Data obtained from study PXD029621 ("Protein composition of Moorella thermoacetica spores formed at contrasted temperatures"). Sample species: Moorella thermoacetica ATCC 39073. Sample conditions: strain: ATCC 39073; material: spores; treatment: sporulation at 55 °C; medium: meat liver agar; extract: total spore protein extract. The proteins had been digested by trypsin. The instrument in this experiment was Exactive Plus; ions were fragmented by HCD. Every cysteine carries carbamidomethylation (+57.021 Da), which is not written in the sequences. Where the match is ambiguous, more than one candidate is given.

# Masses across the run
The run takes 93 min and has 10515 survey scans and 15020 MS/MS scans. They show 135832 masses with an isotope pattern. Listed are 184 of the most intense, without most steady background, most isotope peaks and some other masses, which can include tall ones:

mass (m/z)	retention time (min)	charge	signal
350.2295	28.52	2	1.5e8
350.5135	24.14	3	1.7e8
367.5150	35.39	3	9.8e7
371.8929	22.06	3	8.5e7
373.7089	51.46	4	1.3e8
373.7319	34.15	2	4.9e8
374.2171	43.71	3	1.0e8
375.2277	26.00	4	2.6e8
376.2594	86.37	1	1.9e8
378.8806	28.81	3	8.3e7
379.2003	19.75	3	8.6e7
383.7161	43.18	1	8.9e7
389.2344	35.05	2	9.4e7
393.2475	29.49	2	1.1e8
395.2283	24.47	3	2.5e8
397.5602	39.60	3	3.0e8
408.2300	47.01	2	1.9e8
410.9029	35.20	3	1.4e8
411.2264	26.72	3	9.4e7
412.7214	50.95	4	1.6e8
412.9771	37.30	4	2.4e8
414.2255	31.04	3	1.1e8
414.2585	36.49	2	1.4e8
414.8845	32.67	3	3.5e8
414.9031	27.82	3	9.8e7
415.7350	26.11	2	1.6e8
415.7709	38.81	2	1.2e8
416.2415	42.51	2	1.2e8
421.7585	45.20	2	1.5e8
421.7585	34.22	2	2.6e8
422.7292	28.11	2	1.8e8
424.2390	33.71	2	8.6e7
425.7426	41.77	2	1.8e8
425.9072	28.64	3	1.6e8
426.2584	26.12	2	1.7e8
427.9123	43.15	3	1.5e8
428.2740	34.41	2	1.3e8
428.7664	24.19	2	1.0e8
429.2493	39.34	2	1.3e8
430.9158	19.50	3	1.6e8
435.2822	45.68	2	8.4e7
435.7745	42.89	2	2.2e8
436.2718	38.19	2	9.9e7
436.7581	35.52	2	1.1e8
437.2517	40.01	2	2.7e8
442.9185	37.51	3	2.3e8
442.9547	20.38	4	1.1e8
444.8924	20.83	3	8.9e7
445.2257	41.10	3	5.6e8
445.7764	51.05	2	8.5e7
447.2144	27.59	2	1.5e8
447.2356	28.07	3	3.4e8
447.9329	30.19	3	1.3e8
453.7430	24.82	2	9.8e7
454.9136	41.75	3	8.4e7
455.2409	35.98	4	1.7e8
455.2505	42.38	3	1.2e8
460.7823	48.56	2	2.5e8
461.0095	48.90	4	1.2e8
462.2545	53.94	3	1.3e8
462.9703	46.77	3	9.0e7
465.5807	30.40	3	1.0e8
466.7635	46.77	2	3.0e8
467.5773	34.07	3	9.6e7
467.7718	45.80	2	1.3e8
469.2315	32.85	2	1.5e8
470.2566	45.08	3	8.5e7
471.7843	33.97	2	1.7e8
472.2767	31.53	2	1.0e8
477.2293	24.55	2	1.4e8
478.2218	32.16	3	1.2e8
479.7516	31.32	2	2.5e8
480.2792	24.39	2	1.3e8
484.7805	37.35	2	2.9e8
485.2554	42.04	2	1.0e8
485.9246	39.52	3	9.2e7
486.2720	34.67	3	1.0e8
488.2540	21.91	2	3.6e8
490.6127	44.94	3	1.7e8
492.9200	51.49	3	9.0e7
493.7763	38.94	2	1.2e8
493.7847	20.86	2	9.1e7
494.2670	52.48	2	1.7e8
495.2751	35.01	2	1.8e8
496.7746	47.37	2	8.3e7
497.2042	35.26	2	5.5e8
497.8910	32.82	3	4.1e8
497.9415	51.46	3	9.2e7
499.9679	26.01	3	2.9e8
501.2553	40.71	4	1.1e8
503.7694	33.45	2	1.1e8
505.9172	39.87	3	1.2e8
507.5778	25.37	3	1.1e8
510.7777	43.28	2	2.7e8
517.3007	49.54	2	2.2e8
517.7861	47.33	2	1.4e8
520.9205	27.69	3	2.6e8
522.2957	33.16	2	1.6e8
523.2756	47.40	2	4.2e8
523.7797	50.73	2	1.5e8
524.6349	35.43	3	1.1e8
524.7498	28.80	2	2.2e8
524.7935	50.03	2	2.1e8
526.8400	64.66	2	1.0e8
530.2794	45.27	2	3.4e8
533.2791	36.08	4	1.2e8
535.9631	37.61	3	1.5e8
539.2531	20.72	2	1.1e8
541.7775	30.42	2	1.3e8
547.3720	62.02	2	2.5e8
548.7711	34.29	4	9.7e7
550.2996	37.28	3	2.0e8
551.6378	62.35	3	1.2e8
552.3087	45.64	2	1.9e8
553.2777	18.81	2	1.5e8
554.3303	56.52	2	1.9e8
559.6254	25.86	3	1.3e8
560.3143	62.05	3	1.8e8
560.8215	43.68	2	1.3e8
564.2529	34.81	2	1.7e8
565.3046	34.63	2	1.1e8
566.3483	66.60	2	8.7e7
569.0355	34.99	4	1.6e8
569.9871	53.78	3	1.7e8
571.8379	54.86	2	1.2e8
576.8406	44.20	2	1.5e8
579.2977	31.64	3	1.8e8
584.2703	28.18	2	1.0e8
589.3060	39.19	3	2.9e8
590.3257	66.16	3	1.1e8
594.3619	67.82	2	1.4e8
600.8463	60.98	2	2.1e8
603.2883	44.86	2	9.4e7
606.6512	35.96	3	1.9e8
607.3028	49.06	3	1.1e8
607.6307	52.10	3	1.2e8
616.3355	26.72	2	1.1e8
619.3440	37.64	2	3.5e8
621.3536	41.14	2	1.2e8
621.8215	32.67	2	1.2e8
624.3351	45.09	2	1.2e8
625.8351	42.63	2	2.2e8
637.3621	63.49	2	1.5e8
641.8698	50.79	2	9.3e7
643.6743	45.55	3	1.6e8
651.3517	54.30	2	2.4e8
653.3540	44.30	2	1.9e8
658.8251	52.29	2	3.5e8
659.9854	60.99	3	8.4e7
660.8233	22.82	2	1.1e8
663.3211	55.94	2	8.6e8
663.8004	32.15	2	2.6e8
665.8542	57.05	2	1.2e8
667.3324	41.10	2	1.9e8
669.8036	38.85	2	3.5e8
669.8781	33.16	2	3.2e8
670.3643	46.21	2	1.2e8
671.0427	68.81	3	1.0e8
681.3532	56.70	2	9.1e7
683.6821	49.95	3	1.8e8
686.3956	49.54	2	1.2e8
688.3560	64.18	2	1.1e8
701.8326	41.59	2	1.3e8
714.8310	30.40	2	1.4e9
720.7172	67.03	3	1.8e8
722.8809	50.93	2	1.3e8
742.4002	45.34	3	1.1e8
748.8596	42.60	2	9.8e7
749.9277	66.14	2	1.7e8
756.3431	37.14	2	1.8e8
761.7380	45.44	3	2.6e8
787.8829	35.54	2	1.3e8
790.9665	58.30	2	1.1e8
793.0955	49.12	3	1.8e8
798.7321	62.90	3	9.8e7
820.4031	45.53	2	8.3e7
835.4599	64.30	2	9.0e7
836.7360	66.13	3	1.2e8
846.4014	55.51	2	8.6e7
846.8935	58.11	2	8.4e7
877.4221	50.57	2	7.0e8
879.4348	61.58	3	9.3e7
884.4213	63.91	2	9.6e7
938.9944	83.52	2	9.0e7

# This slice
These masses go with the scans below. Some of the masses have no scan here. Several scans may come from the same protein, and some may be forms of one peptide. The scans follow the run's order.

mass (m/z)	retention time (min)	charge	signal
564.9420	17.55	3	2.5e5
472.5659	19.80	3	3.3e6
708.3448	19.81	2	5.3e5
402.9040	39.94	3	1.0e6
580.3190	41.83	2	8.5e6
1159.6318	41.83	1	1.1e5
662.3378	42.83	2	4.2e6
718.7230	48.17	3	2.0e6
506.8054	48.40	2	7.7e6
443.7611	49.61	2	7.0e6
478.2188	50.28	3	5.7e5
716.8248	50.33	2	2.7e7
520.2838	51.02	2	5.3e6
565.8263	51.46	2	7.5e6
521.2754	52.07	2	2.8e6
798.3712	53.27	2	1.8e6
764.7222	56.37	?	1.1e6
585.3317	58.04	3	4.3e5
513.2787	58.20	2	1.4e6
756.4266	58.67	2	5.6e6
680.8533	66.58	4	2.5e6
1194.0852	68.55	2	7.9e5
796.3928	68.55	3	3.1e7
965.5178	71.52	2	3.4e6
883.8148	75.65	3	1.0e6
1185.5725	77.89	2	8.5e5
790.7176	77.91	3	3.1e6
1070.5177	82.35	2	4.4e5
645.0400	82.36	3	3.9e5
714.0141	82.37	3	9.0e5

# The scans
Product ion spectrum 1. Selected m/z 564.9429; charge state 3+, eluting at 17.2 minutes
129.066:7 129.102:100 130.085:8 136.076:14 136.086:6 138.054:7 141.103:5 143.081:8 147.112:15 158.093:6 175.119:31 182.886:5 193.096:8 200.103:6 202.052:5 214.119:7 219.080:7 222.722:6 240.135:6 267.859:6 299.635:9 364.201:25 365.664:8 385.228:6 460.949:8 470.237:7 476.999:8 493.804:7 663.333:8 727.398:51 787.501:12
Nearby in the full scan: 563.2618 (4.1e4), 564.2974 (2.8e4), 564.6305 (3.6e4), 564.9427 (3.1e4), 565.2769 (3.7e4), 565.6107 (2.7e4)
Ranked matches: unassigned

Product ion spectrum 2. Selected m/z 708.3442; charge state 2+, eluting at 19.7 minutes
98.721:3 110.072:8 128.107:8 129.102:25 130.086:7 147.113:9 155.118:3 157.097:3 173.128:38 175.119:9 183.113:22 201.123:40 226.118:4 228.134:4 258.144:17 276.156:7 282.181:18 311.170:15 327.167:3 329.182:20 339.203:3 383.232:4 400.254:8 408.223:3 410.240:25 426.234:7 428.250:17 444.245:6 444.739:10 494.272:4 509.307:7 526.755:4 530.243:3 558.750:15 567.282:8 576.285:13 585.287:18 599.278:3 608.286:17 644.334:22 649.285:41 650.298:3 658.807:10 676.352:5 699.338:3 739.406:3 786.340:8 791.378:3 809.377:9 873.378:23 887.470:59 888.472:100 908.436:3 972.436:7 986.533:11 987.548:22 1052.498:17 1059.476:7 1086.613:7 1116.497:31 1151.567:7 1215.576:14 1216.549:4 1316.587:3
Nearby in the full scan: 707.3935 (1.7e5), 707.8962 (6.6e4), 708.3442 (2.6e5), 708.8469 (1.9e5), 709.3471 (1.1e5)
Ranked matches:
  VTVGSVSHPM[Oxidation]EEK | 99%
Peaks accounted for:
  110.072 immonium H
  129.102 y(1)-H2O
  130.086 y(1)-NH3
  147.113 y(1)
  157.097 internal-VG
  173.128 a(2)
  183.113 b(2)-H2O
  201.123 b(2)
  258.144 y(2)-H2O
  276.156 y(2)
  282.181 b(3)-H2O
  339.203 b(4)-H2O
  426.234 b(5)-H2O
  444.245 b(5)
  526.755 y(10)-CH4SO 2+
  530.243 y(9) 2+
  558.750 y(10) 2+
  576.285 y(11)-CH4SO 2+
  585.287 y(5)-CH4SO
  599.278 y(11)-H2O 2+
  608.286 y(11) 2+
  649.285 y(5)
  650.298 y(12)-NH3 2+
  658.807 y(12) 2+
  699.338 p-H2O 2+
  786.340 y(6)
  809.377 y(7)-CH4SO
  873.378 y(7)
  972.436 y(8)
  1052.498 y(10)-CH4SO
  1059.476 y(9)
  1116.497 y(10)
  1151.567 y(11)-CH4SO
  1215.576 y(11)

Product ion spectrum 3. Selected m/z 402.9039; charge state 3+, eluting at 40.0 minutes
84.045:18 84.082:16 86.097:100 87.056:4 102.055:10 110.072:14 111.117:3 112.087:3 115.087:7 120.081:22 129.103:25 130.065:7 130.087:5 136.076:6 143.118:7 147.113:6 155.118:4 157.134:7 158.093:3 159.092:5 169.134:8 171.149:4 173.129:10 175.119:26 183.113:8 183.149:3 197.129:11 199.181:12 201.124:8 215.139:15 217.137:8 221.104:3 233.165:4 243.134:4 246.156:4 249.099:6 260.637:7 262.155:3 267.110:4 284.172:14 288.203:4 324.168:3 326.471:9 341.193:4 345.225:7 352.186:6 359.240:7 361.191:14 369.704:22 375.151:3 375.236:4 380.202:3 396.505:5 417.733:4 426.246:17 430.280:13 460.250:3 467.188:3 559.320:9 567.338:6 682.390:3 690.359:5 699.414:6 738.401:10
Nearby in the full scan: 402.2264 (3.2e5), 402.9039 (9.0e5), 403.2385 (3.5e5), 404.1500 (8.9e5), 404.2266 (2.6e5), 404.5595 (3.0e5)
Ranked matches:
  ELLIGNHALAR | 99%
Peaks accounted for:
  84.045 immonium E-H2O
  86.097 immonium L/I
  87.056 immonium N
  102.055 a(1)
  110.072 immonium H
  112.087 immonium R-NH3
  158.093 y(1)-NH3
  175.119 y(1)
  215.139 a(2)
  243.134 b(2)
  246.156 y(2)
  284.172 y(5) 2+
  341.193 y(6) 2+
  359.240 y(3)
  361.191 y(7)-NH3 2+
  369.704 y(7) 2+
  417.733 y(8)-NH3 2+
  426.246 y(8) 2+
  430.280 y(4)
  567.338 y(5)
  738.401 y(7)

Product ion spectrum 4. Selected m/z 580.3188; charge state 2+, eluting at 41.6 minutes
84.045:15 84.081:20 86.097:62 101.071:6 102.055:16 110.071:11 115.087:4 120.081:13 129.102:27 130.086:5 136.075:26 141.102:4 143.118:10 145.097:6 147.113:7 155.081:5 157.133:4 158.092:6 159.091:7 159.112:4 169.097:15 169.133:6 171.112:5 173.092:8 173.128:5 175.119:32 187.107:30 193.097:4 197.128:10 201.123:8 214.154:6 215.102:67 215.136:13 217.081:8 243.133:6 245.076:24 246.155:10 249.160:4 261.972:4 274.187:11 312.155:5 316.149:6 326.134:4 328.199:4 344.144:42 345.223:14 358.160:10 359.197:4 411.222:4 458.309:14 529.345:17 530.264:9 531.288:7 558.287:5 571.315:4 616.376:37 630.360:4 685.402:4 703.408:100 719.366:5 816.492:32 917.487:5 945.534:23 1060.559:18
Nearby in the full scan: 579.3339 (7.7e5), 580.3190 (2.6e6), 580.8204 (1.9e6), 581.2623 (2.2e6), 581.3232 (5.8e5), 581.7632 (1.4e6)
Ranked matches:
  VDELSSAIVAR | 99%
Peaks accounted for:
  84.045 immonium E-H2O
  86.097 immonium L/I
  102.055 immonium E
  143.118 internal-VA-CO
  158.092 y(1)-NH3
  171.112 internal-VA
  173.128 internal-LS-CO
  175.119 y(1)
  187.107 a(2)
  201.123 internal-LS
  215.102 b(2)
  217.081 internal-DE-CO
  243.133 internal-EL
  245.076 internal-DE
  246.155 y(2)
  316.149 a(3)
  326.134 b(3)-H2O
  328.199 y(3)-NH3
  344.144 b(3)
  345.223 y(3)
  358.160 internal-DEL
  458.309 y(4)
  529.345 y(5)
  571.315 p-H2O 2+
  616.376 y(6)
  685.402 y(7)-H2O
  703.408 y(7)
  816.492 y(8)
  945.534 y(9)
  1060.559 y(10)

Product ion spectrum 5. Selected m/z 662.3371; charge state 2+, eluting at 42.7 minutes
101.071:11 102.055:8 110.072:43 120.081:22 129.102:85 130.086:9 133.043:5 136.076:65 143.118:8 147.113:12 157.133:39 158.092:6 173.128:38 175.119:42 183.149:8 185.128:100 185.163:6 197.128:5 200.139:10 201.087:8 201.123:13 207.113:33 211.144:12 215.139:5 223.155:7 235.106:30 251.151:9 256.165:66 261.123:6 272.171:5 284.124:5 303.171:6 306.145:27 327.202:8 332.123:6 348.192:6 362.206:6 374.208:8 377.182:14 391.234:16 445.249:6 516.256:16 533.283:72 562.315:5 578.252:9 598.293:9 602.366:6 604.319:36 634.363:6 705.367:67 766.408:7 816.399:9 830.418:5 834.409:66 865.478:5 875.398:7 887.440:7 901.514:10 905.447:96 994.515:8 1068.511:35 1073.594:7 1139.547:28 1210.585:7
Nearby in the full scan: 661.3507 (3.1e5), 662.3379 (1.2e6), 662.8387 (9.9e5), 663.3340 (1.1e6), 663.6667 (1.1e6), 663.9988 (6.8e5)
Ranked matches:
  LAAYAETAPFNR | 99%
Peaks accounted for:
  102.055 immonium E
  120.081 immonium F
  136.076 immonium Y
  157.133 a(2)
  158.092 y(1)-NH3
  175.119 y(1)
  185.128 b(2)
  201.087 internal-AE
  207.113 internal-AY-CO
  235.106 internal-AY
  256.165 b(3)
  306.145 internal-AAY
  377.182 internal-AAYA
  516.256 y(4)-NH3
  533.283 y(4)
  604.319 y(5)
  705.367 y(6)
  816.399 y(7)-H2O
  834.409 y(7)
  887.440 y(8)-H2O
  905.447 y(8)
  1068.511 y(9)
  1139.547 y(10)
  1210.585 y(11)

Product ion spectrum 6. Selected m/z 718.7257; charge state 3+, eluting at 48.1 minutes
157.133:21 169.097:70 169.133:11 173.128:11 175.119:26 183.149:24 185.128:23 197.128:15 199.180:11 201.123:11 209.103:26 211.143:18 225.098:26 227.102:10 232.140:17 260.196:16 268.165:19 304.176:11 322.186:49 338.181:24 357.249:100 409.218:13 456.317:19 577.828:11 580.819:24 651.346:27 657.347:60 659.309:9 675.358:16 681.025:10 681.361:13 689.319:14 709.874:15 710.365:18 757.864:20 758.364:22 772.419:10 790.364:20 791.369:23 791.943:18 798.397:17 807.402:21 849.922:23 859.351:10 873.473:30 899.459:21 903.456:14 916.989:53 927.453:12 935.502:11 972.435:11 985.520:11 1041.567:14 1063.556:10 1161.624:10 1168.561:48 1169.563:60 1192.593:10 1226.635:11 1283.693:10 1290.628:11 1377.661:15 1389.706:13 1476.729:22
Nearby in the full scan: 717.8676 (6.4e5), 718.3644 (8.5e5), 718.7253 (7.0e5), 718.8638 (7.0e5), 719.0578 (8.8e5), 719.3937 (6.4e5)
Ranked matches:
  IAHSYSLVELGDRQEVPLK | 99%
Peaks accounted for:
  157.133 a(2)
  185.128 b(2)
  260.196 y(2)
  304.176 b(3)-H2O
  322.186 b(3)
  357.249 y(3)
  409.218 b(4)
  456.317 y(4)
  577.828 y(10) 2+
  657.347 y(17) 3+
  659.309 b(6)
  681.025 y(18) 3+
  681.361 y(18) 3+ 13C
  791.943 y(14) 2+
  849.922 b(15) 2+
  873.473 y(15) 2+
  899.459 b(16) 2+
  916.989 y(16) 2+
  985.520 y(17) 2+
  1041.567 y(9)
  1283.693 y(11)

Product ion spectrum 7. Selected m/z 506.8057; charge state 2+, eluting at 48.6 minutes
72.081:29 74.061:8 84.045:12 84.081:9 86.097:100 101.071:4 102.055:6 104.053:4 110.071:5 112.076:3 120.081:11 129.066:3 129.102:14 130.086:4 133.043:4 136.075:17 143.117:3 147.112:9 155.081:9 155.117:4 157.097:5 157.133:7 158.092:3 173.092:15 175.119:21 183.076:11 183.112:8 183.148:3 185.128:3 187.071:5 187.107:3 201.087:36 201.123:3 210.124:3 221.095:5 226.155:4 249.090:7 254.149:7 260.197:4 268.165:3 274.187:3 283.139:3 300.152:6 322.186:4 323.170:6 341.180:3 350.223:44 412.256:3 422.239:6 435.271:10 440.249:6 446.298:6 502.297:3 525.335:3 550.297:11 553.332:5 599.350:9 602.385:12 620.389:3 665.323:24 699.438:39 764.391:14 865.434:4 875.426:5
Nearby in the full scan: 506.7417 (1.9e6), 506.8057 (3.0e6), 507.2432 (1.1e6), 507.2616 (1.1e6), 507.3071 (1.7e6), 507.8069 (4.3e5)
Ranked matches:
  EALPGVSVLK | 99%
Peaks accounted for:
  72.081 immonium V
  84.045 immonium E-H2O
  84.081 immonium K-NH3
  86.097 immonium L/I
  102.055 a(1)
  129.102 y(1)-H2O
  130.086 y(1)-NH3
  147.112 y(1)
  155.081 internal-PG
  157.097 internal-GV
  157.133 internal-AL-CO
  173.092 a(2)
  183.076 b(2)-H2O
  185.128 internal-AL
  187.107 internal-VS
  201.087 b(2)
  254.149 internal-PGV
  260.197 y(2)
  268.165 internal-LPG
  341.180 internal-PGVS
  350.223 y(7) 2+
  440.249 internal-PGVSV
  446.298 y(4)
  553.332 internal-PGVSVL
  602.385 y(6)
  699.438 y(7)

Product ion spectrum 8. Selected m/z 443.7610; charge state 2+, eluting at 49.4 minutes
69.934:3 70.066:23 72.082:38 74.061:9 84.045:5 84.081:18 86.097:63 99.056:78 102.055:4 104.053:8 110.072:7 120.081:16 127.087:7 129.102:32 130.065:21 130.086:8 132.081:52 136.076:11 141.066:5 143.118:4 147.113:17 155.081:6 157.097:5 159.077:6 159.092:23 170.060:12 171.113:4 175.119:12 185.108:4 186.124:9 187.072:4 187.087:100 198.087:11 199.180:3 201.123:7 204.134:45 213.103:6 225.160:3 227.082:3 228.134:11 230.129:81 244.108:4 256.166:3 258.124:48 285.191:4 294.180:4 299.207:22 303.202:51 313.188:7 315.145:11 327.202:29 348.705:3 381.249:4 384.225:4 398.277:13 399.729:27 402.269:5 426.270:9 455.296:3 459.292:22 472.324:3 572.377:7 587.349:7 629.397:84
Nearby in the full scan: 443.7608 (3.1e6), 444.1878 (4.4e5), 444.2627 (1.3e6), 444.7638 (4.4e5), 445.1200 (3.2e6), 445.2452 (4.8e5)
Ranked matches:
  AWGLGVVGK | 99%
Peaks accounted for:
  72.082 immonium V
  84.081 immonium K-NH3
  86.097 immonium L/I
  129.102 y(1)-H2O
  130.086 y(1)-NH3
  143.118 internal-GL-CO
  147.113 y(1)
  157.097 internal-GV
  159.092 immonium W
  171.113 internal-GL
  186.124 y(2)-H2O
  204.134 y(2)
  228.134 internal-GLG
  230.129 a(2)
  244.108 internal-WG
  256.166 internal-GVV
  258.124 b(2)
  285.191 y(3)-H2O
  303.202 y(3)
  313.188 internal-GVVG
  315.145 b(3)
  327.202 internal-GLGV
  399.729 y(8)-NH3 2+
  402.269 y(4)
  459.292 y(5)
  572.377 y(6)
  629.397 y(7)

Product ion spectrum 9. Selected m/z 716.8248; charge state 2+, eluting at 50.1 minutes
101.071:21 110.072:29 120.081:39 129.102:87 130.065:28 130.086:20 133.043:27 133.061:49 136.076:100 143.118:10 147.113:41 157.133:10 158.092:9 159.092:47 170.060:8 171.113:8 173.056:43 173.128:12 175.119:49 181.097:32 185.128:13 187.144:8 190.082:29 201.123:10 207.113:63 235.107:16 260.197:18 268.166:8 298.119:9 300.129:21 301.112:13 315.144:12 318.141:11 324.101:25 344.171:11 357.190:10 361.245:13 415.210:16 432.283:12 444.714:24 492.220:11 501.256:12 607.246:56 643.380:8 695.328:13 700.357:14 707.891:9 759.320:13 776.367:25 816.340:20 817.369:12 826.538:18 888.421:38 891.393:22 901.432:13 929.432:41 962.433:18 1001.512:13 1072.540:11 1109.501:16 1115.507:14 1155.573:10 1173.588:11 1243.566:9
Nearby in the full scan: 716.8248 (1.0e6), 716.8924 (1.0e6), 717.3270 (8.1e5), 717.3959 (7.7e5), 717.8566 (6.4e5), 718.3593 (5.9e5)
Ranked matches:
  AYCNLHGLWQGN | 99%
Peaks accounted for:
  101.071 immonium Q
  110.072 immonium H
  133.043 immonium C(cam)
  133.061 y(1)
  136.076 immonium Y
  159.092 immonium W
  173.056 y(2)-NH3
  190.082 y(2)
  207.113 a(2)
  235.107 b(2)
  300.129 y(3)-H2O
  301.112 y(3)-NH3
  318.141 y(3)
  357.190 internal-GLW
  759.320 b(6)
  816.340 b(7)
  901.432 a(8)
  929.432 b(8)
  1115.507 b(9)
  1243.566 b(10)
Further peaks fit a co-eluting peptide: GRYDDPIAIATLK [z=2] - y(1) 147.113, y(2) 260.197, y(3) 361.245, y(4) 432.283, b(4) 492.220, b(5) 607.246, y(8) 826.538, b(8) 888.421, b(10) 1072.540, b(11) 1173.588

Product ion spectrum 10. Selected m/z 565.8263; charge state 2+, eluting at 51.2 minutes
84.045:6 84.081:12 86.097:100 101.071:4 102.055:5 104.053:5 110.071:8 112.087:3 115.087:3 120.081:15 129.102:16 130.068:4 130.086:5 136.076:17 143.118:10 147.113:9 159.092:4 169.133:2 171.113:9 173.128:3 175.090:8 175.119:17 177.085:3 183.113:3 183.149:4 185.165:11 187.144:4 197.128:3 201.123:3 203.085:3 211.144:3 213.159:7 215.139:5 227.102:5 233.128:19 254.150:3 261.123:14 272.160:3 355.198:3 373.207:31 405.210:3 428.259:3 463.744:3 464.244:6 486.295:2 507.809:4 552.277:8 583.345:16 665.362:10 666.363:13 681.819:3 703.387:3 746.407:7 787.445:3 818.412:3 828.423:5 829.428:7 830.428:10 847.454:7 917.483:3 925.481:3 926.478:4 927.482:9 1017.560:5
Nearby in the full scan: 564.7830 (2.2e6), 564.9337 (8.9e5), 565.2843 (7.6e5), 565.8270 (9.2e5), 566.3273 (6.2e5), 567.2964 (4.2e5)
Ranked matches:
  LGLTYPLPEK | 99%
Peaks accounted for:
  84.045 immonium E-H2O
  84.081 immonium K-NH3
  86.097 immonium L/I
  102.055 immonium E
  129.102 y(1)-H2O
  130.086 y(1)-NH3
  136.076 immonium Y
  143.118 a(2)
  147.113 y(1)
  171.113 b(2)
  183.149 internal-PL-CO
  187.144 internal-LT-CO
  197.128 internal-LT-H2O
  211.144 internal-PL
  215.139 internal-LT
  227.102 internal-PE
  233.128 internal-YP-CO
  254.150 internal-GLT-H2O
  261.123 internal-YP
  272.160 internal-GLT
  355.198 y(3)-H2O
  373.207 y(3)
  486.295 y(4)
  583.345 y(5)
  746.407 y(6)
  830.428 y(7)-NH3
  847.454 y(7)
  1017.560 y(9)

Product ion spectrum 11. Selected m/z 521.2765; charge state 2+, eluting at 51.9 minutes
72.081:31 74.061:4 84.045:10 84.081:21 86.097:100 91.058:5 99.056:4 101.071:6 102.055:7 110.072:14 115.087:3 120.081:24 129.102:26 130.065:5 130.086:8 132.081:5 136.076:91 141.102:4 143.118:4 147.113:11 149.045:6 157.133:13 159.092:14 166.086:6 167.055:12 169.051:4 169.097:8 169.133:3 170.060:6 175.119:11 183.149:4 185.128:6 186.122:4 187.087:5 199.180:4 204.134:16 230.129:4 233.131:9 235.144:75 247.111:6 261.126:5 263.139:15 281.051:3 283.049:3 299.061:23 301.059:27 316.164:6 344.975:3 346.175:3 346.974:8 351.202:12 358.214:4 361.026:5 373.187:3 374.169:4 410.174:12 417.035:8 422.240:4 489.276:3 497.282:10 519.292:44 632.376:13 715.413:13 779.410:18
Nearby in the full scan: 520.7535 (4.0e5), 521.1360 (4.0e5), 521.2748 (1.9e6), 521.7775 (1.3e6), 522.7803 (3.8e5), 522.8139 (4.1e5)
Ranked matches:
  YVM[Oxidation]LPAFGK | 99%
Peaks accounted for:
  72.081 immonium V
  84.081 immonium K-NH3
  86.097 immonium L/I
  120.081 immonium F
  129.102 y(1)-H2O
  130.086 y(1)-NH3
  136.076 immonium Y
  141.102 internal-PA-CO
  147.113 y(1)
  169.097 internal-PA
  186.122 y(2)-H2O
  204.134 y(2)
  233.131 internal-M[Oxidation]L-CO
  235.144 a(2)
  247.111 internal-VM[Oxidation]
  261.126 internal-M[Oxidation]L
  263.139 b(2)
  316.164 internal-PAF
  346.175 b(3)-CH4SO
  351.202 y(3)
  373.187 internal-PAFG
  410.174 b(3)
  422.240 y(4)
  489.276 p-CH4SO 2+
  519.292 y(5)
  632.376 y(6)
  715.413 y(7)-CH4SO
  779.410 y(7)

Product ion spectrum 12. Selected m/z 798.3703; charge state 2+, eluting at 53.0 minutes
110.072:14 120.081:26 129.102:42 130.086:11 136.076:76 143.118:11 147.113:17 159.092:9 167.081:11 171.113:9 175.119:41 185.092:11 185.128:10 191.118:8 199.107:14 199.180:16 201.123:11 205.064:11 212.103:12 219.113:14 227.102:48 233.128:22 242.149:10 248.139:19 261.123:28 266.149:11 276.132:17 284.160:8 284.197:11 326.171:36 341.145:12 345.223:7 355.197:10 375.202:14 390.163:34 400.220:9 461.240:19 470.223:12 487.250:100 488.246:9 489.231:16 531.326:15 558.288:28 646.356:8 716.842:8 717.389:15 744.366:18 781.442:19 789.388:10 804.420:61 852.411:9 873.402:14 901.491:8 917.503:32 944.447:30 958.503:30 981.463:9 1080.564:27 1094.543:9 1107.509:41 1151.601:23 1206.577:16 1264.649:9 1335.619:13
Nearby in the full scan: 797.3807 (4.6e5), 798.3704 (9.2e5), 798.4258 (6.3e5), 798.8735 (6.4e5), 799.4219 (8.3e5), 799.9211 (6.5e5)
Ranked matches:
  YPEVYAEWAPNEK | 99%
Peaks accounted for:
  129.102 y(1)-H2O
  130.086 y(1)-NH3
  136.076 immonium Y
  147.113 y(1)
  159.092 immonium W
  233.128 a(2)
  261.123 b(2)
  326.171 internal-PEV
  341.145 internal-PNE
  390.163 b(3)
  461.240 a(4)
  470.223 y(4)-NH3
  487.250 y(4)
  489.231 b(4)
  558.288 y(5)
  716.842 y(12) 2+
  744.366 y(6)
  873.402 y(7)
  944.447 y(8)
  1107.509 y(9)
  1206.577 y(10)
  1335.619 y(11)

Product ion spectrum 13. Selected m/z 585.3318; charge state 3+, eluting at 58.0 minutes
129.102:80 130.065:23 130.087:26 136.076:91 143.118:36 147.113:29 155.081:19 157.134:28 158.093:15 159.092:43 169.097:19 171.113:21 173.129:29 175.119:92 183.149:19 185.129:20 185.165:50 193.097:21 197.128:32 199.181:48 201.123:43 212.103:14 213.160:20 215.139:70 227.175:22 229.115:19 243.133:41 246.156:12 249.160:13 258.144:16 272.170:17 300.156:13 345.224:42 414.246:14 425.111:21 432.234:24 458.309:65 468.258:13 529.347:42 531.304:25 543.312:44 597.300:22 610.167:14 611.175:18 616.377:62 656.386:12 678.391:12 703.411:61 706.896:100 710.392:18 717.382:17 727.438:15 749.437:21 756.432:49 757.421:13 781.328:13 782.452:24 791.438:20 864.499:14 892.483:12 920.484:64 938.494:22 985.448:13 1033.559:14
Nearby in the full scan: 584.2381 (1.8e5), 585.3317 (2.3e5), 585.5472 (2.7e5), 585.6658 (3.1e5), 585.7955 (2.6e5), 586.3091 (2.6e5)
Relative to scan 4, this peptide measures about 594.35 Da heavier. Shared peaks include that scan's y(1), y(2), y(3), y(4), y(5), y(6) and y(7). Shifted by that mass: scan 4's b(3) to 938.494 (b(8) here).
Ranked matches:
  ELVPRVDELSSAIVAR | 99%
Peaks accounted for:
  158.093 y(1)-NH3
  175.119 y(1)
  215.139 a(2)
  243.133 b(2)
  246.156 y(2)
  345.224 y(3)
  458.309 y(4)
  468.258 internal-PRVD
  529.347 y(5)
  597.300 internal-PRVDE
  616.377 y(6)
  703.411 y(7)
  706.896 y(13) 2+
  756.432 y(14) 2+
  791.438 b(7)-H2O
  920.484 b(8)-H2O
  938.494 b(8)
  1033.559 b(9)-H2O

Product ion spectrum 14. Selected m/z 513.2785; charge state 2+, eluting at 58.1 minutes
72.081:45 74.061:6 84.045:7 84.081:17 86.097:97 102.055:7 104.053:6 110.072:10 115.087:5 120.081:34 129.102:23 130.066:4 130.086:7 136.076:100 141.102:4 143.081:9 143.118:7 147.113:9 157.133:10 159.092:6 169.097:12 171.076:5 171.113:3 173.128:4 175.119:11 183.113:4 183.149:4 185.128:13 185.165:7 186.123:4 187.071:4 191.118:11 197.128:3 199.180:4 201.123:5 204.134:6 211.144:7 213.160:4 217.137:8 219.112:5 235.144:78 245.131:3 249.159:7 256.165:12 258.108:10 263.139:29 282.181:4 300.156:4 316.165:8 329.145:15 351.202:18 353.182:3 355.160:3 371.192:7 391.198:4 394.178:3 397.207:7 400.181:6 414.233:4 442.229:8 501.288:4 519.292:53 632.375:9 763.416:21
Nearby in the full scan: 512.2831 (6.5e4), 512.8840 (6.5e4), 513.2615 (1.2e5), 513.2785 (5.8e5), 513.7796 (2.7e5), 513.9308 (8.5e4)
Against scan 11, the neutral mass is about 16.00 Da lighter. Recurring here: that scan's b(2), y(1), y(2), y(3), y(5) and y(6). Moved by the same mass: scan 11's b(3) to 394.178, y(7) to 763.416.
Ranked matches:
  YVMLPAFGK | 99%
Peaks accounted for:
  72.081 immonium V
  84.081 immonium K-NH3
  86.097 immonium L/I
  104.053 immonium M
  120.081 immonium F
  129.102 y(1)-H2O
  130.086 y(1)-NH3
  136.076 immonium Y
  141.102 internal-PA-CO
  147.113 y(1)
  169.097 internal-PA
  183.149 internal-LP-CO
  186.123 y(2)-H2O
  191.118 internal-AF-CO
  204.134 y(2)
  211.144 internal-LP
  219.112 internal-AF
  235.144 a(2)
  245.131 b(2)-H2O
  263.139 b(2)
  282.181 internal-LPA
  316.165 internal-PAF
  351.202 y(3)
  394.178 b(3)
  519.292 y(5)
  632.375 y(6)
  763.416 y(7)

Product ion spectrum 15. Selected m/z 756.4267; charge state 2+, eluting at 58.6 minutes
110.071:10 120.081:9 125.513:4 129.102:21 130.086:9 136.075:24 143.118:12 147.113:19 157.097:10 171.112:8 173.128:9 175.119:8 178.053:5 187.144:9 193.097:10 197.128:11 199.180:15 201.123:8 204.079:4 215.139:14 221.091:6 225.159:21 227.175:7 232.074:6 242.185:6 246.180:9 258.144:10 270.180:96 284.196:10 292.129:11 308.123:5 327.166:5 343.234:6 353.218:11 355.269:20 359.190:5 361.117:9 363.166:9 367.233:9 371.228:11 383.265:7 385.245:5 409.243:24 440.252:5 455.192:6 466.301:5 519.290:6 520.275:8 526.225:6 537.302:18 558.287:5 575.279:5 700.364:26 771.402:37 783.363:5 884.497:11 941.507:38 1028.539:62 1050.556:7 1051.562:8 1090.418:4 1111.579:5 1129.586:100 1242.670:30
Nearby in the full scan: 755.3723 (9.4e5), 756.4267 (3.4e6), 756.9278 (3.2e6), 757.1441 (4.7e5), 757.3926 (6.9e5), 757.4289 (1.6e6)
Ranked matches:
  VGIITSGIAYQYVK | 99%
Peaks accounted for:
  129.102 a(2)
  130.086 y(1)-NH3
  136.075 immonium Y
  143.118 internal-GI-CO
  147.113 y(1)
  157.097 b(2)
  171.112 internal-GI
  187.144 internal-IT-CO
  197.128 internal-IT-H2O
  199.180 internal-II-CO
  215.139 internal-IT
  227.175 internal-II
  242.185 a(3)
  246.180 y(2)
  258.144 internal-SGI
  270.180 b(3)
  284.196 internal-GII
  292.129 internal-YQ
  355.269 a(4)
  359.190 internal-ITSG
  363.166 internal-AYQ
  383.265 b(4)
  385.245 internal-GIIT
  409.243 y(3)
  455.192 internal-YQY
  466.301 b(5)-H2O
  519.290 y(4)-H2O
  520.275 y(4)-NH3
  526.225 internal-AYQY
  537.302 y(4)
  700.364 y(5)
  771.402 y(6)
  941.507 y(8)
  1028.539 y(9)
  1111.579 y(10)-H2O
  1129.586 y(10)
  1242.670 y(11)

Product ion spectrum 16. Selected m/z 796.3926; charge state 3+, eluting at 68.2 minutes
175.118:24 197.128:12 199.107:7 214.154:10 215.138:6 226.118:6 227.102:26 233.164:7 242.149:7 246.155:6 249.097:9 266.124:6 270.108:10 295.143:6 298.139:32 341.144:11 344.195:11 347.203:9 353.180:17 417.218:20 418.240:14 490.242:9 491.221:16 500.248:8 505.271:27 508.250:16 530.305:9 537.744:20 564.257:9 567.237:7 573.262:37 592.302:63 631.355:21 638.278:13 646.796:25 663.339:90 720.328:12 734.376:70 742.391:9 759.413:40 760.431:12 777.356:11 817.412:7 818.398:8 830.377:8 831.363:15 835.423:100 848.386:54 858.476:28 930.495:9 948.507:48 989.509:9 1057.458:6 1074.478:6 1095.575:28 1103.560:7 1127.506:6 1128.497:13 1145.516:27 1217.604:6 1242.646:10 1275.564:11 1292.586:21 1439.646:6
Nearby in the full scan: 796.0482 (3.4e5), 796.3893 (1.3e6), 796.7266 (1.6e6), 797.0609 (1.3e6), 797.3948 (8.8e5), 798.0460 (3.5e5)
Ranked matches:
  QHLEPGDAPEAFFLTAASSATAR | 99%
Peaks accounted for:
  175.118 y(1)
  197.128 internal-LT-H2O
  199.107 internal-EP-CO
  215.138 internal-LT
  227.102 internal-EP
  246.155 y(2)
  249.097 b(2)-NH3
  266.124 b(2)
  270.108 internal-PGD
  295.143 internal-FF
  298.139 internal-APE
  341.144 internal-PGDA
  347.203 y(3)
  418.240 y(4)
  490.242 b(4)-H2O
  491.221 b(4)-NH3
  505.271 y(5)
  508.250 b(4)
  537.744 b(10) 2+
  564.257 b(11)-H2O 2+
  567.237 internal-PGDAPE
  573.262 b(11) 2+
  592.302 y(6)
  638.278 b(12)-NH3 2+
  646.796 b(12) 2+
  663.339 y(7)
  720.328 b(13) 2+
  734.376 y(8)
  777.356 b(7)
  817.412 y(9)-H2O
  818.398 y(9)-NH3
  830.377 b(8)-H2O
  831.363 b(8)-NH3
  835.423 y(9)
  848.386 b(8)
  930.495 y(10)-H2O
  948.507 y(10)
  1057.458 b(10)-NH3
  1074.478 b(10)
  1095.575 y(11)
  1127.506 b(11)-H2O
  1128.497 b(11)-NH3
  1145.516 b(11)
  1242.646 y(12)
  1275.564 b(12)-NH3
  1292.586 b(12)
  1439.646 b(13)

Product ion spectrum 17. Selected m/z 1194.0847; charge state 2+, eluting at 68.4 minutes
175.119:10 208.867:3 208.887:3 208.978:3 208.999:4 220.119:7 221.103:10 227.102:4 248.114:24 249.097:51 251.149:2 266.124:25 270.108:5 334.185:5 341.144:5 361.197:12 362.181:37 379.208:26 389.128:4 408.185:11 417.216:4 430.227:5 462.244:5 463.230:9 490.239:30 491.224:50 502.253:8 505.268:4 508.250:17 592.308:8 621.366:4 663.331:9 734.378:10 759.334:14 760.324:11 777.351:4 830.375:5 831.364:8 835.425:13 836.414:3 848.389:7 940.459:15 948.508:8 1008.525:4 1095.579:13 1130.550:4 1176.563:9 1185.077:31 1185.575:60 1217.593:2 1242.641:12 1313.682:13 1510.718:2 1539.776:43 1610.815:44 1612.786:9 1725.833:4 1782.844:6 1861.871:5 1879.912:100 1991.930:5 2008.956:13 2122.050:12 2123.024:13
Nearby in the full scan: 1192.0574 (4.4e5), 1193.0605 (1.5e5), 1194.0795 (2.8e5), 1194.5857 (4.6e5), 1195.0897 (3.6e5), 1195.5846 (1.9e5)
The same neutral mass as scan 16, in a different charge state and at about the same time. Shared peaks include that scan's y(1), y(5), y(6), y(8), y(9), y(10), y(11) and y(12).
Ranked matches:
  QHLEPGDAPEAFFLTAASSATAR | 99%
Peaks accounted for:
  175.119 y(1)
  227.102 internal-EP
  248.114 b(2)-H2O
  249.097 b(2)-NH3
  251.149 internal-HL
  266.124 b(2)
  270.108 internal-PGD
  341.144 internal-PGDA
  361.197 b(3)-H2O
  362.181 b(3)-NH3
  379.208 b(3)
  490.239 b(4)-H2O
  491.224 b(4)-NH3
  505.268 y(5)
  508.250 b(4)
  592.308 y(6)
  734.378 y(8)
  759.334 b(7)-H2O
  760.324 b(7)-NH3
  777.351 b(7)
  830.375 b(8)-H2O
  831.364 b(8)-NH3
  835.425 y(9)
  848.389 b(8)
  940.459 y(19) 2+
  948.508 y(10)
  1095.579 y(11)
  1185.077 p-H2O 2+
  1185.575 p-NH3 2+
  1242.641 y(12)
  1313.682 y(13)
  1539.776 y(15)
  1610.815 y(16)
  1725.833 y(17)
  1879.912 y(19)
  1991.930 y(20)-NH3
  2008.956 y(20)
  2122.050 y(21)

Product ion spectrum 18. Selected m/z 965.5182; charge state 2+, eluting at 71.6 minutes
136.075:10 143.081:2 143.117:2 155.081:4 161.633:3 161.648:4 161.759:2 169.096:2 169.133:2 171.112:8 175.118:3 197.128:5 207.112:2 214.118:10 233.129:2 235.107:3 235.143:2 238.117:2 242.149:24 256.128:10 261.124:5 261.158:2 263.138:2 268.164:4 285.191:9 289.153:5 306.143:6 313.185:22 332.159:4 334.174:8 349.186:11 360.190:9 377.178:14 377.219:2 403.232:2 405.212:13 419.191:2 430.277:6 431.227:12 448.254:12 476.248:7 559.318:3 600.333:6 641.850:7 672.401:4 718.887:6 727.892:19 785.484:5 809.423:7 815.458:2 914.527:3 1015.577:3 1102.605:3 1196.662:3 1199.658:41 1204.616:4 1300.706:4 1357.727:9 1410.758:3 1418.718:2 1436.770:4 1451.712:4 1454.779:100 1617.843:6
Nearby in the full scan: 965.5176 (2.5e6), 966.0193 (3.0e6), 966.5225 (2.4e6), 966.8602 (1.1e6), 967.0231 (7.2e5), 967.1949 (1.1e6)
Ranked matches:
  VAAAYPGTPSTEIIEALAR | 99%
Peaks accounted for:
  136.075 immonium Y
  143.081 internal-AA
  143.117 a(2)
  155.081 internal-PG
  171.112 b(2)
  175.118 y(1)
  207.112 internal-AY-CO
  214.118 internal-AAA
  233.129 internal-YP-CO
  235.107 internal-AY
  238.117 internal-PGT-H2O
  242.149 b(3)
  256.128 internal-PGT
  261.124 internal-YP
  285.191 a(4)
  306.143 internal-AAY
  313.185 b(4)
  332.159 internal-AYP
  377.178 internal-AAAY
  419.191 internal-YPGT
  430.277 y(4)
  448.254 a(5)
  476.248 b(5)
  559.318 y(5)
  600.333 y(11) 2+
  641.850 y(12)-H2O 2+
  672.401 y(6)
  718.887 y(14)-H2O 2+
  727.892 y(14) 2+
  785.484 y(7)
  809.423 y(15) 2+
  914.527 y(8)
  1015.577 y(9)
  1102.605 y(10)
  1199.658 y(11)
  1300.706 y(12)
  1357.727 y(13)
  1436.770 y(14)-H2O
  1454.779 y(14)
  1617.843 y(15)

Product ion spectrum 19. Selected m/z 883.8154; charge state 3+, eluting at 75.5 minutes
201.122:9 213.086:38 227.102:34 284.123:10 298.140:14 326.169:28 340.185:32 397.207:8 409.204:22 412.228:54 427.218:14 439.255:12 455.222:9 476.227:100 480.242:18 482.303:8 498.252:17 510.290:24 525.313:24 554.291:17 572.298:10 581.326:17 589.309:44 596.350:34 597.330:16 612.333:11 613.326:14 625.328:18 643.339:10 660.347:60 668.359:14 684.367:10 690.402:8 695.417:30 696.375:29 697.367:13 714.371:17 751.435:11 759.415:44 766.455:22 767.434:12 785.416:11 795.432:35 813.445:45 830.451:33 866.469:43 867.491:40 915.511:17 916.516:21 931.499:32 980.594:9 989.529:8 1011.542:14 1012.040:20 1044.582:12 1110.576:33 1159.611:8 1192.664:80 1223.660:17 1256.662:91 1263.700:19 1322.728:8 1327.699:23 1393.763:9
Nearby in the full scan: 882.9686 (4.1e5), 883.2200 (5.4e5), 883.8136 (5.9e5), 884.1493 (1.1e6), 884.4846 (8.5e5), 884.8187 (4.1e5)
Ranked matches:
  TVGSQVAAVAPELVAPDLTAVALPGM[Oxidation]R | 99%
Peaks accounted for:
  201.122 b(2)
  213.086 internal-PD
  227.102 internal-PE
  284.123 internal-APD
  298.140 internal-APE
  326.169 internal-PDL
  340.185 internal-PEL
  397.207 internal-VAPE
  412.228 y(4)-CH4SO
  427.218 internal-PDLT
  439.255 internal-PELV
  455.222 b(5)-H2O
  476.227 y(4)
  498.252 internal-PDLTA
  510.290 internal-PELVA
  525.313 y(5)-CH4SO
  554.291 b(6)-H2O
  572.298 b(6)
  589.309 y(5)
  596.350 y(6)-CH4SO
  625.328 b(7)-H2O
  643.339 b(7)
  660.347 y(6)
  695.417 y(7)-CH4SO
  714.371 b(8)
  759.415 y(7)
  766.455 y(8)-CH4SO
  795.432 b(9)-H2O
  813.445 b(9)
  830.451 y(8)
  866.469 b(10)-H2O
  931.499 y(9)
  1044.582 y(10)
  1110.576 b(12)
  1159.611 y(11)
  1192.664 y(12)-CH4SO
  1223.660 b(13)
  1256.662 y(12)
  1263.700 y(13)-CH4SO
  1322.728 b(14)
  1327.699 y(13)
  1393.763 b(15)

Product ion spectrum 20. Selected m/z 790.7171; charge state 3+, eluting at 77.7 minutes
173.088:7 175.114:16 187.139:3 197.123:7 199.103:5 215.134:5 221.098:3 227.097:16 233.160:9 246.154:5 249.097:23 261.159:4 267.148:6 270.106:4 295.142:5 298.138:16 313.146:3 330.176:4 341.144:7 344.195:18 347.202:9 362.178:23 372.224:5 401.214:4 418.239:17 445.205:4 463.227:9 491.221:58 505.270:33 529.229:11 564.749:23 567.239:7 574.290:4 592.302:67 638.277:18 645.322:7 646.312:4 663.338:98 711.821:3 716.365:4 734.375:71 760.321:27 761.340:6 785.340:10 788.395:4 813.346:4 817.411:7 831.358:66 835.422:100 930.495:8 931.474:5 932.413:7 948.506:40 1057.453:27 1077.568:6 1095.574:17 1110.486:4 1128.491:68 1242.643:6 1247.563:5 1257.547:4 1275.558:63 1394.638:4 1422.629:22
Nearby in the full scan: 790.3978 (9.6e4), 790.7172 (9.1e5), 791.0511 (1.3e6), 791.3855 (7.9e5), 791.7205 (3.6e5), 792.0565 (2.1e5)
Relative to scan 17, this peptide measures about 17.03 Da lighter. The peaks in common include scan 17's y(5), y(6), y(8), y(9), y(10), y(11) and y(12). Moved by the same mass: that scan's b(2) to 249.097, b(3) to 362.178, b(4) to 491.221, b(7) to 760.321, b(8) to 831.358.
Ranked matches:
  [Gln->pyro-Glu]-QHLEPGDAPEAFFLTAASSATAR | 99%
Peaks accounted for:
  246.154 y(2)
  249.097 b(2)
  261.159 internal-FL
  267.148 internal-FF-CO
  270.106 internal-PGD
  295.142 internal-FF
  298.138 internal-APE
  330.176 y(3)-NH3
  341.144 internal-PGDA
  347.202 y(3)
  362.178 b(3)
  401.214 y(4)-NH3
  418.239 y(4)
  445.205 internal-PEAF
  463.227 a(4)
  491.221 b(4)
  505.270 y(5)
  529.229 b(10) 2+
  564.749 b(11) 2+
  567.239 internal-PGDAPE
  574.290 y(6)-H2O
  592.302 y(6)
  638.277 b(12) 2+
  645.322 y(7)-H2O
  646.312 y(7)-NH3
  663.338 y(7)
  711.821 b(13) 2+
  716.365 y(8)-H2O
  734.375 y(8)
  760.321 b(7)
  813.346 b(8)-H2O
  817.411 y(9)-H2O
  831.358 b(8)
  835.422 y(9)
  930.495 y(10)-H2O
  931.474 y(10)-NH3
  948.506 y(10)
  1057.453 b(10)
  1077.568 y(11)-H2O
  1095.574 y(11)
  1110.486 b(11)-H2O
  1128.491 b(11)
  1242.643 y(12)
  1247.563 a(12)
  1257.547 b(12)-H2O
  1275.558 b(12)
  1394.638 a(13)
  1422.629 b(13)

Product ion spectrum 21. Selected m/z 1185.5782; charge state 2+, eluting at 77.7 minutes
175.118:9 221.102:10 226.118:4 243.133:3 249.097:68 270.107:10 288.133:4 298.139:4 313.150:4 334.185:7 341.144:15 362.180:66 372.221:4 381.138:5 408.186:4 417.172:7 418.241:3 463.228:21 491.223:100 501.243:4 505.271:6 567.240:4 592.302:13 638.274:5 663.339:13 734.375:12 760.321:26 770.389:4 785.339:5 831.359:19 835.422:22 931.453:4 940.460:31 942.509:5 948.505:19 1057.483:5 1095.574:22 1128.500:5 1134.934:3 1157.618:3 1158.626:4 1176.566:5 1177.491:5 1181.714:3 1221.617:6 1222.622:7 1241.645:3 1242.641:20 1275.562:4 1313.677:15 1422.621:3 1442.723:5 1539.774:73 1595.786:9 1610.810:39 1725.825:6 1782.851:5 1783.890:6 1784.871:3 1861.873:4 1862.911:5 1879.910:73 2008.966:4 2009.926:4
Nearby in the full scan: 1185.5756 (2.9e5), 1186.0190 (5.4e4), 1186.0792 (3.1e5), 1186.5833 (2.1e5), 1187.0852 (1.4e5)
The same neutral mass as scan 20, at another charge and at about the same time. Shared peaks include scan 20's y(5), y(6), y(7), y(8), y(9), y(10), y(11) and y(12).
Ranked matches:
  [Gln->pyro-Glu]-QHLEPGDAPEAFFLTAASSATAR | 90%
Peaks accounted for:
  175.118 y(1)
  221.102 a(2)
  243.133 internal-LE
  249.097 b(2)
  270.107 internal-PGD
  298.139 internal-APE
  334.185 a(3)
  341.144 internal-PGDA
  362.180 b(3)
  418.241 y(4)
  463.228 a(4)
  491.223 b(4)
  505.271 y(5)
  567.240 internal-PGDAPE
  592.302 y(6)
  663.339 y(7)
  734.375 y(8)
  760.321 b(7)
  770.389 y(15) 2+
  831.359 b(8)
  835.422 y(9)
  931.453 y(19)-H2O 2+
  940.460 y(19) 2+
  948.505 y(10)
  1095.574 y(11)
  1128.500 b(11)
  1176.566 p-H2O 2+
  1242.641 y(12)
  1275.562 b(12)
  1313.677 y(13)
  1422.621 b(13)
  1442.723 y(14)
  1539.774 y(15)
  1610.810 y(16)
  1725.825 y(17)
  1782.851 y(18)
  1879.910 y(19)
  2008.966 y(20)

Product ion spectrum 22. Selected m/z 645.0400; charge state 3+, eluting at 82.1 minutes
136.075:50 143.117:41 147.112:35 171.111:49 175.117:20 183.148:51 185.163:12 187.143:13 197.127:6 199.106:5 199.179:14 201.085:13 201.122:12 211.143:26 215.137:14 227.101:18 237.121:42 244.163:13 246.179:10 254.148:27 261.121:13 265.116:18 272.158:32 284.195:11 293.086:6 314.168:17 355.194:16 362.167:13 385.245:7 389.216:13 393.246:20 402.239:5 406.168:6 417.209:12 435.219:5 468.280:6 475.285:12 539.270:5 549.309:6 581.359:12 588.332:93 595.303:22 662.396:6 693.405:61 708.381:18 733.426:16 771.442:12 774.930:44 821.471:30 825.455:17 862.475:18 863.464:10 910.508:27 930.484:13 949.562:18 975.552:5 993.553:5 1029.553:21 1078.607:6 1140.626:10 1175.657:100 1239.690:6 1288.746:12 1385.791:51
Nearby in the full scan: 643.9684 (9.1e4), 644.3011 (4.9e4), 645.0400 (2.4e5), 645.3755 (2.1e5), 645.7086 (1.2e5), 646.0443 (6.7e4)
Against scan 10, the neutral mass is about 802.46 Da heavier. The peaks in common include scan 10's b(2) and y(1). Moved by the same mass: that scan's y(3) to 1175.657 (y(10) here), y(4) to 1288.746 (y(11) here), y(5) to 1385.791 (y(12) here).
Ranked matches:
  LGLTYPLPEKLISDFVK | 99%
Peaks accounted for:
  136.075 immonium Y
  143.117 a(2)
  147.112 y(1)
  171.111 b(2)
  183.148 internal-PL-CO
  187.143 internal-LT-CO
  197.127 y(3) 2+
  199.106 internal-PE-CO
  201.122 internal-IS
  211.143 internal-PL
  215.137 internal-LT
  227.101 internal-PE
  237.121 internal-TY-CO
  246.179 y(2)
  254.148 internal-GLT-H2O
  261.121 internal-YP
  265.116 internal-TY
  272.158 internal-GLT
  284.195 b(3)
  355.194 internal-PEK
  362.167 internal-TYP
  385.245 b(4)
  393.246 y(3)
  435.219 internal-GLTY
  468.280 internal-LPEK
  475.285 y(8) 2+
  581.359 internal-PEKLI
  588.332 y(10) 2+
  595.303 y(5)
  693.405 y(12) 2+
  708.381 y(6)
  774.930 y(13) 2+
  821.471 y(7)
  825.455 y(14) 2+
  910.508 y(16) 2+
  949.562 y(8)
  1078.607 y(9)
  1175.657 y(10)
  1288.746 y(11)
  1385.791 y(12)

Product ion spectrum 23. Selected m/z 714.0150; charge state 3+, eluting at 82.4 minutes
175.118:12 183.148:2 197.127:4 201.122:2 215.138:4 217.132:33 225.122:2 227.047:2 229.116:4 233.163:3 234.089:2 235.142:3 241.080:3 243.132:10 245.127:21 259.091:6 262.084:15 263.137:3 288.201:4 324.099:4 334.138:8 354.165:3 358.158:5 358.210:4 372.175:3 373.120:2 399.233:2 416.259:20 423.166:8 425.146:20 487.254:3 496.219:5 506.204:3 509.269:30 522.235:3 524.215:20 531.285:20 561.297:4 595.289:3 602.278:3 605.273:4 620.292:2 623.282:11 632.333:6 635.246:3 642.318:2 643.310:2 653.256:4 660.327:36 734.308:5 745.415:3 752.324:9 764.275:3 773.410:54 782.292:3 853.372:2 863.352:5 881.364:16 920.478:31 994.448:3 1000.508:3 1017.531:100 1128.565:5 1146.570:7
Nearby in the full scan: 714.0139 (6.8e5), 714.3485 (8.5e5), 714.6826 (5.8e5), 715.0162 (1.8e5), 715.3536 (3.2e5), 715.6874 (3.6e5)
Ranked matches:
  TCYVVEELEPFLEDQIR | 99%
Peaks accounted for:
  175.118 y(1)
  201.122 internal-VE-CO
  215.138 internal-EL-CO
  217.132 internal-PF-CO
  225.122 internal-EL-H2O
  229.116 internal-VE
  234.089 a(2)
  235.142 internal-YV-CO
  241.080 internal-EE-H2O
  243.132 internal-EL
  245.127 internal-PF
  259.091 internal-EE
  262.084 b(2)
  263.137 internal-YV
  288.201 y(2)
  324.099 internal-CY
  354.165 internal-EEL-H2O
  358.158 internal-VEE
  358.210 internal-PFL
  372.175 internal-EEL
  399.233 y(3)-NH3
  416.259 y(3)
  423.166 internal-CYV
  425.146 b(3)
  487.254 internal-LEPF
  496.219 a(4)
  506.204 b(4)-H2O
  509.269 y(8) 2+
  522.235 internal-CYVV
  524.215 b(4)
  531.285 y(4)
  595.289 a(5)
  602.278 internal-PFLED
  605.273 b(5)-H2O
  623.282 b(5)
  642.318 y(5)-H2O
  660.327 y(5)
  734.308 b(6)-H2O
  752.324 b(6)
  773.410 y(6)
  853.372 a(7)
  863.352 b(7)-H2O
  881.364 b(7)
  920.478 y(7)
  994.448 b(8)
  1000.508 y(8)-NH3
  1017.531 y(8)
  1128.565 y(9)-H2O
  1146.570 y(9)

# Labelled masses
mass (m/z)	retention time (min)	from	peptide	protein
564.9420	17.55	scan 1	unassigned	-
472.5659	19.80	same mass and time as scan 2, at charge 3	VTVGSVSHPM[Oxidation]EEK	Desulfoferrodoxin (Q2RIZ0)
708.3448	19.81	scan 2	VTVGSVSHPM[Oxidation]EEK	Desulfoferrodoxin (Q2RIZ0)
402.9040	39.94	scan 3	ELLIGNHALAR	Indolepyruvate oxidoreductase subunit IorA (Q2RG75)
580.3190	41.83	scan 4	VDELSSAIVAR	Indolepyruvate oxidoreductase subunit IorA (Q2RG75)
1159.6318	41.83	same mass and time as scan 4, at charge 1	VDELSSAIVAR	Indolepyruvate oxidoreductase subunit IorA (Q2RG75)
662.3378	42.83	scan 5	LAAYAETAPFNR	Indolepyruvate oxidoreductase subunit IorA (Q2RG75)
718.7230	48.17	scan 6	IAHSYSLVELGDRQEVPLK	Indolepyruvate oxidoreductase subunit IorA (Q2RG75)
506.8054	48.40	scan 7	EALPGVSVLK	Indolepyruvate oxidoreductase subunit IorA (Q2RG75)
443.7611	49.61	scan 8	AWGLGVVGK	Indolepyruvate oxidoreductase subunit IorA (Q2RG75)
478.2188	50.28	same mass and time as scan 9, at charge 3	AYCNLHGLWQGN	Desulfoferrodoxin (Q2RIZ0)
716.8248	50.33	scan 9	AYCNLHGLWQGN	Desulfoferrodoxin (Q2RIZ0)
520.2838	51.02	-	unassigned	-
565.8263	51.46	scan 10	LGLTYPLPEK	Indolepyruvate oxidoreductase subunit IorA (Q2RG75)
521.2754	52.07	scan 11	YVM[Oxidation]LPAFGK	Indolepyruvate oxidoreductase subunit IorA (Q2RG75)
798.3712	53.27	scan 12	YPEVYAEWAPNEK	Indolepyruvate oxidoreductase subunit IorA (Q2RG75)
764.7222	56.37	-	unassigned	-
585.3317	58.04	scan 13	ELVPRVDELSSAIVAR	Indolepyruvate oxidoreductase subunit IorA (Q2RG75)
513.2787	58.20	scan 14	YVMLPAFGK	Indolepyruvate oxidoreductase subunit IorA (Q2RG75)
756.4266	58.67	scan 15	VGIITSGIAYQYVK	Indolepyruvate oxidoreductase subunit IorA (Q2RG75)
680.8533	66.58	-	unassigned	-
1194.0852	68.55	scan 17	QHLEPGDAPEAFFLTAASSATAR	Desulfoferrodoxin (Q2RIZ0)
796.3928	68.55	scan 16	QHLEPGDAPEAFFLTAASSATAR	Desulfoferrodoxin (Q2RIZ0)
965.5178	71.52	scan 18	VAAAYPGTPSTEIIEALAR	Indolepyruvate oxidoreductase subunit IorA (Q2RG75)
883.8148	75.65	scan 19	TVGSQVAAVAPELVAPDLTAVALPGM[Oxidation]R	Indolepyruvate oxidoreductase subunit IorA (Q2RG75)
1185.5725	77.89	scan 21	[Gln->pyro-Glu]-QHLEPGDAPEAFFLTAASSATAR	Desulfoferrodoxin (Q2RIZ0)
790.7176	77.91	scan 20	[Gln->pyro-Glu]-QHLEPGDAPEAFFLTAASSATAR	Desulfoferrodoxin (Q2RIZ0)
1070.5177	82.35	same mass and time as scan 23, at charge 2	TCYVVEELEPFLEDQIR	Indolepyruvate oxidoreductase subunit IorA (Q2RG75)
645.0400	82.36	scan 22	LGLTYPLPEKLISDFVK	Indolepyruvate oxidoreductase subunit IorA (Q2RG75)
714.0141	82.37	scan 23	TCYVVEELEPFLEDQIR	Indolepyruvate oxidoreductase subunit IorA (Q2RG75)

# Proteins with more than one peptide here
- Scans 2, 9, 16, 17, 20 and 21: 3 peptides of Desulfoferrodoxin (Moth_1285, Q2RIZ0). These scans cover residues 62-74 and 91-125 of its 125 residues.
- Scans 3, 4, 5, 6, 7, 8, 10, 11, 12, 13, 14, 15, 18, 19, 22 and 23: 15 peptides of Indolepyruvate oxidoreductase subunit IorA (Moth_2277, Q2RG75). These scans cover residues 18-28, 37-68, 177-195, 204-212, 225-236, 244-284 and 288-356 of its 631 residues.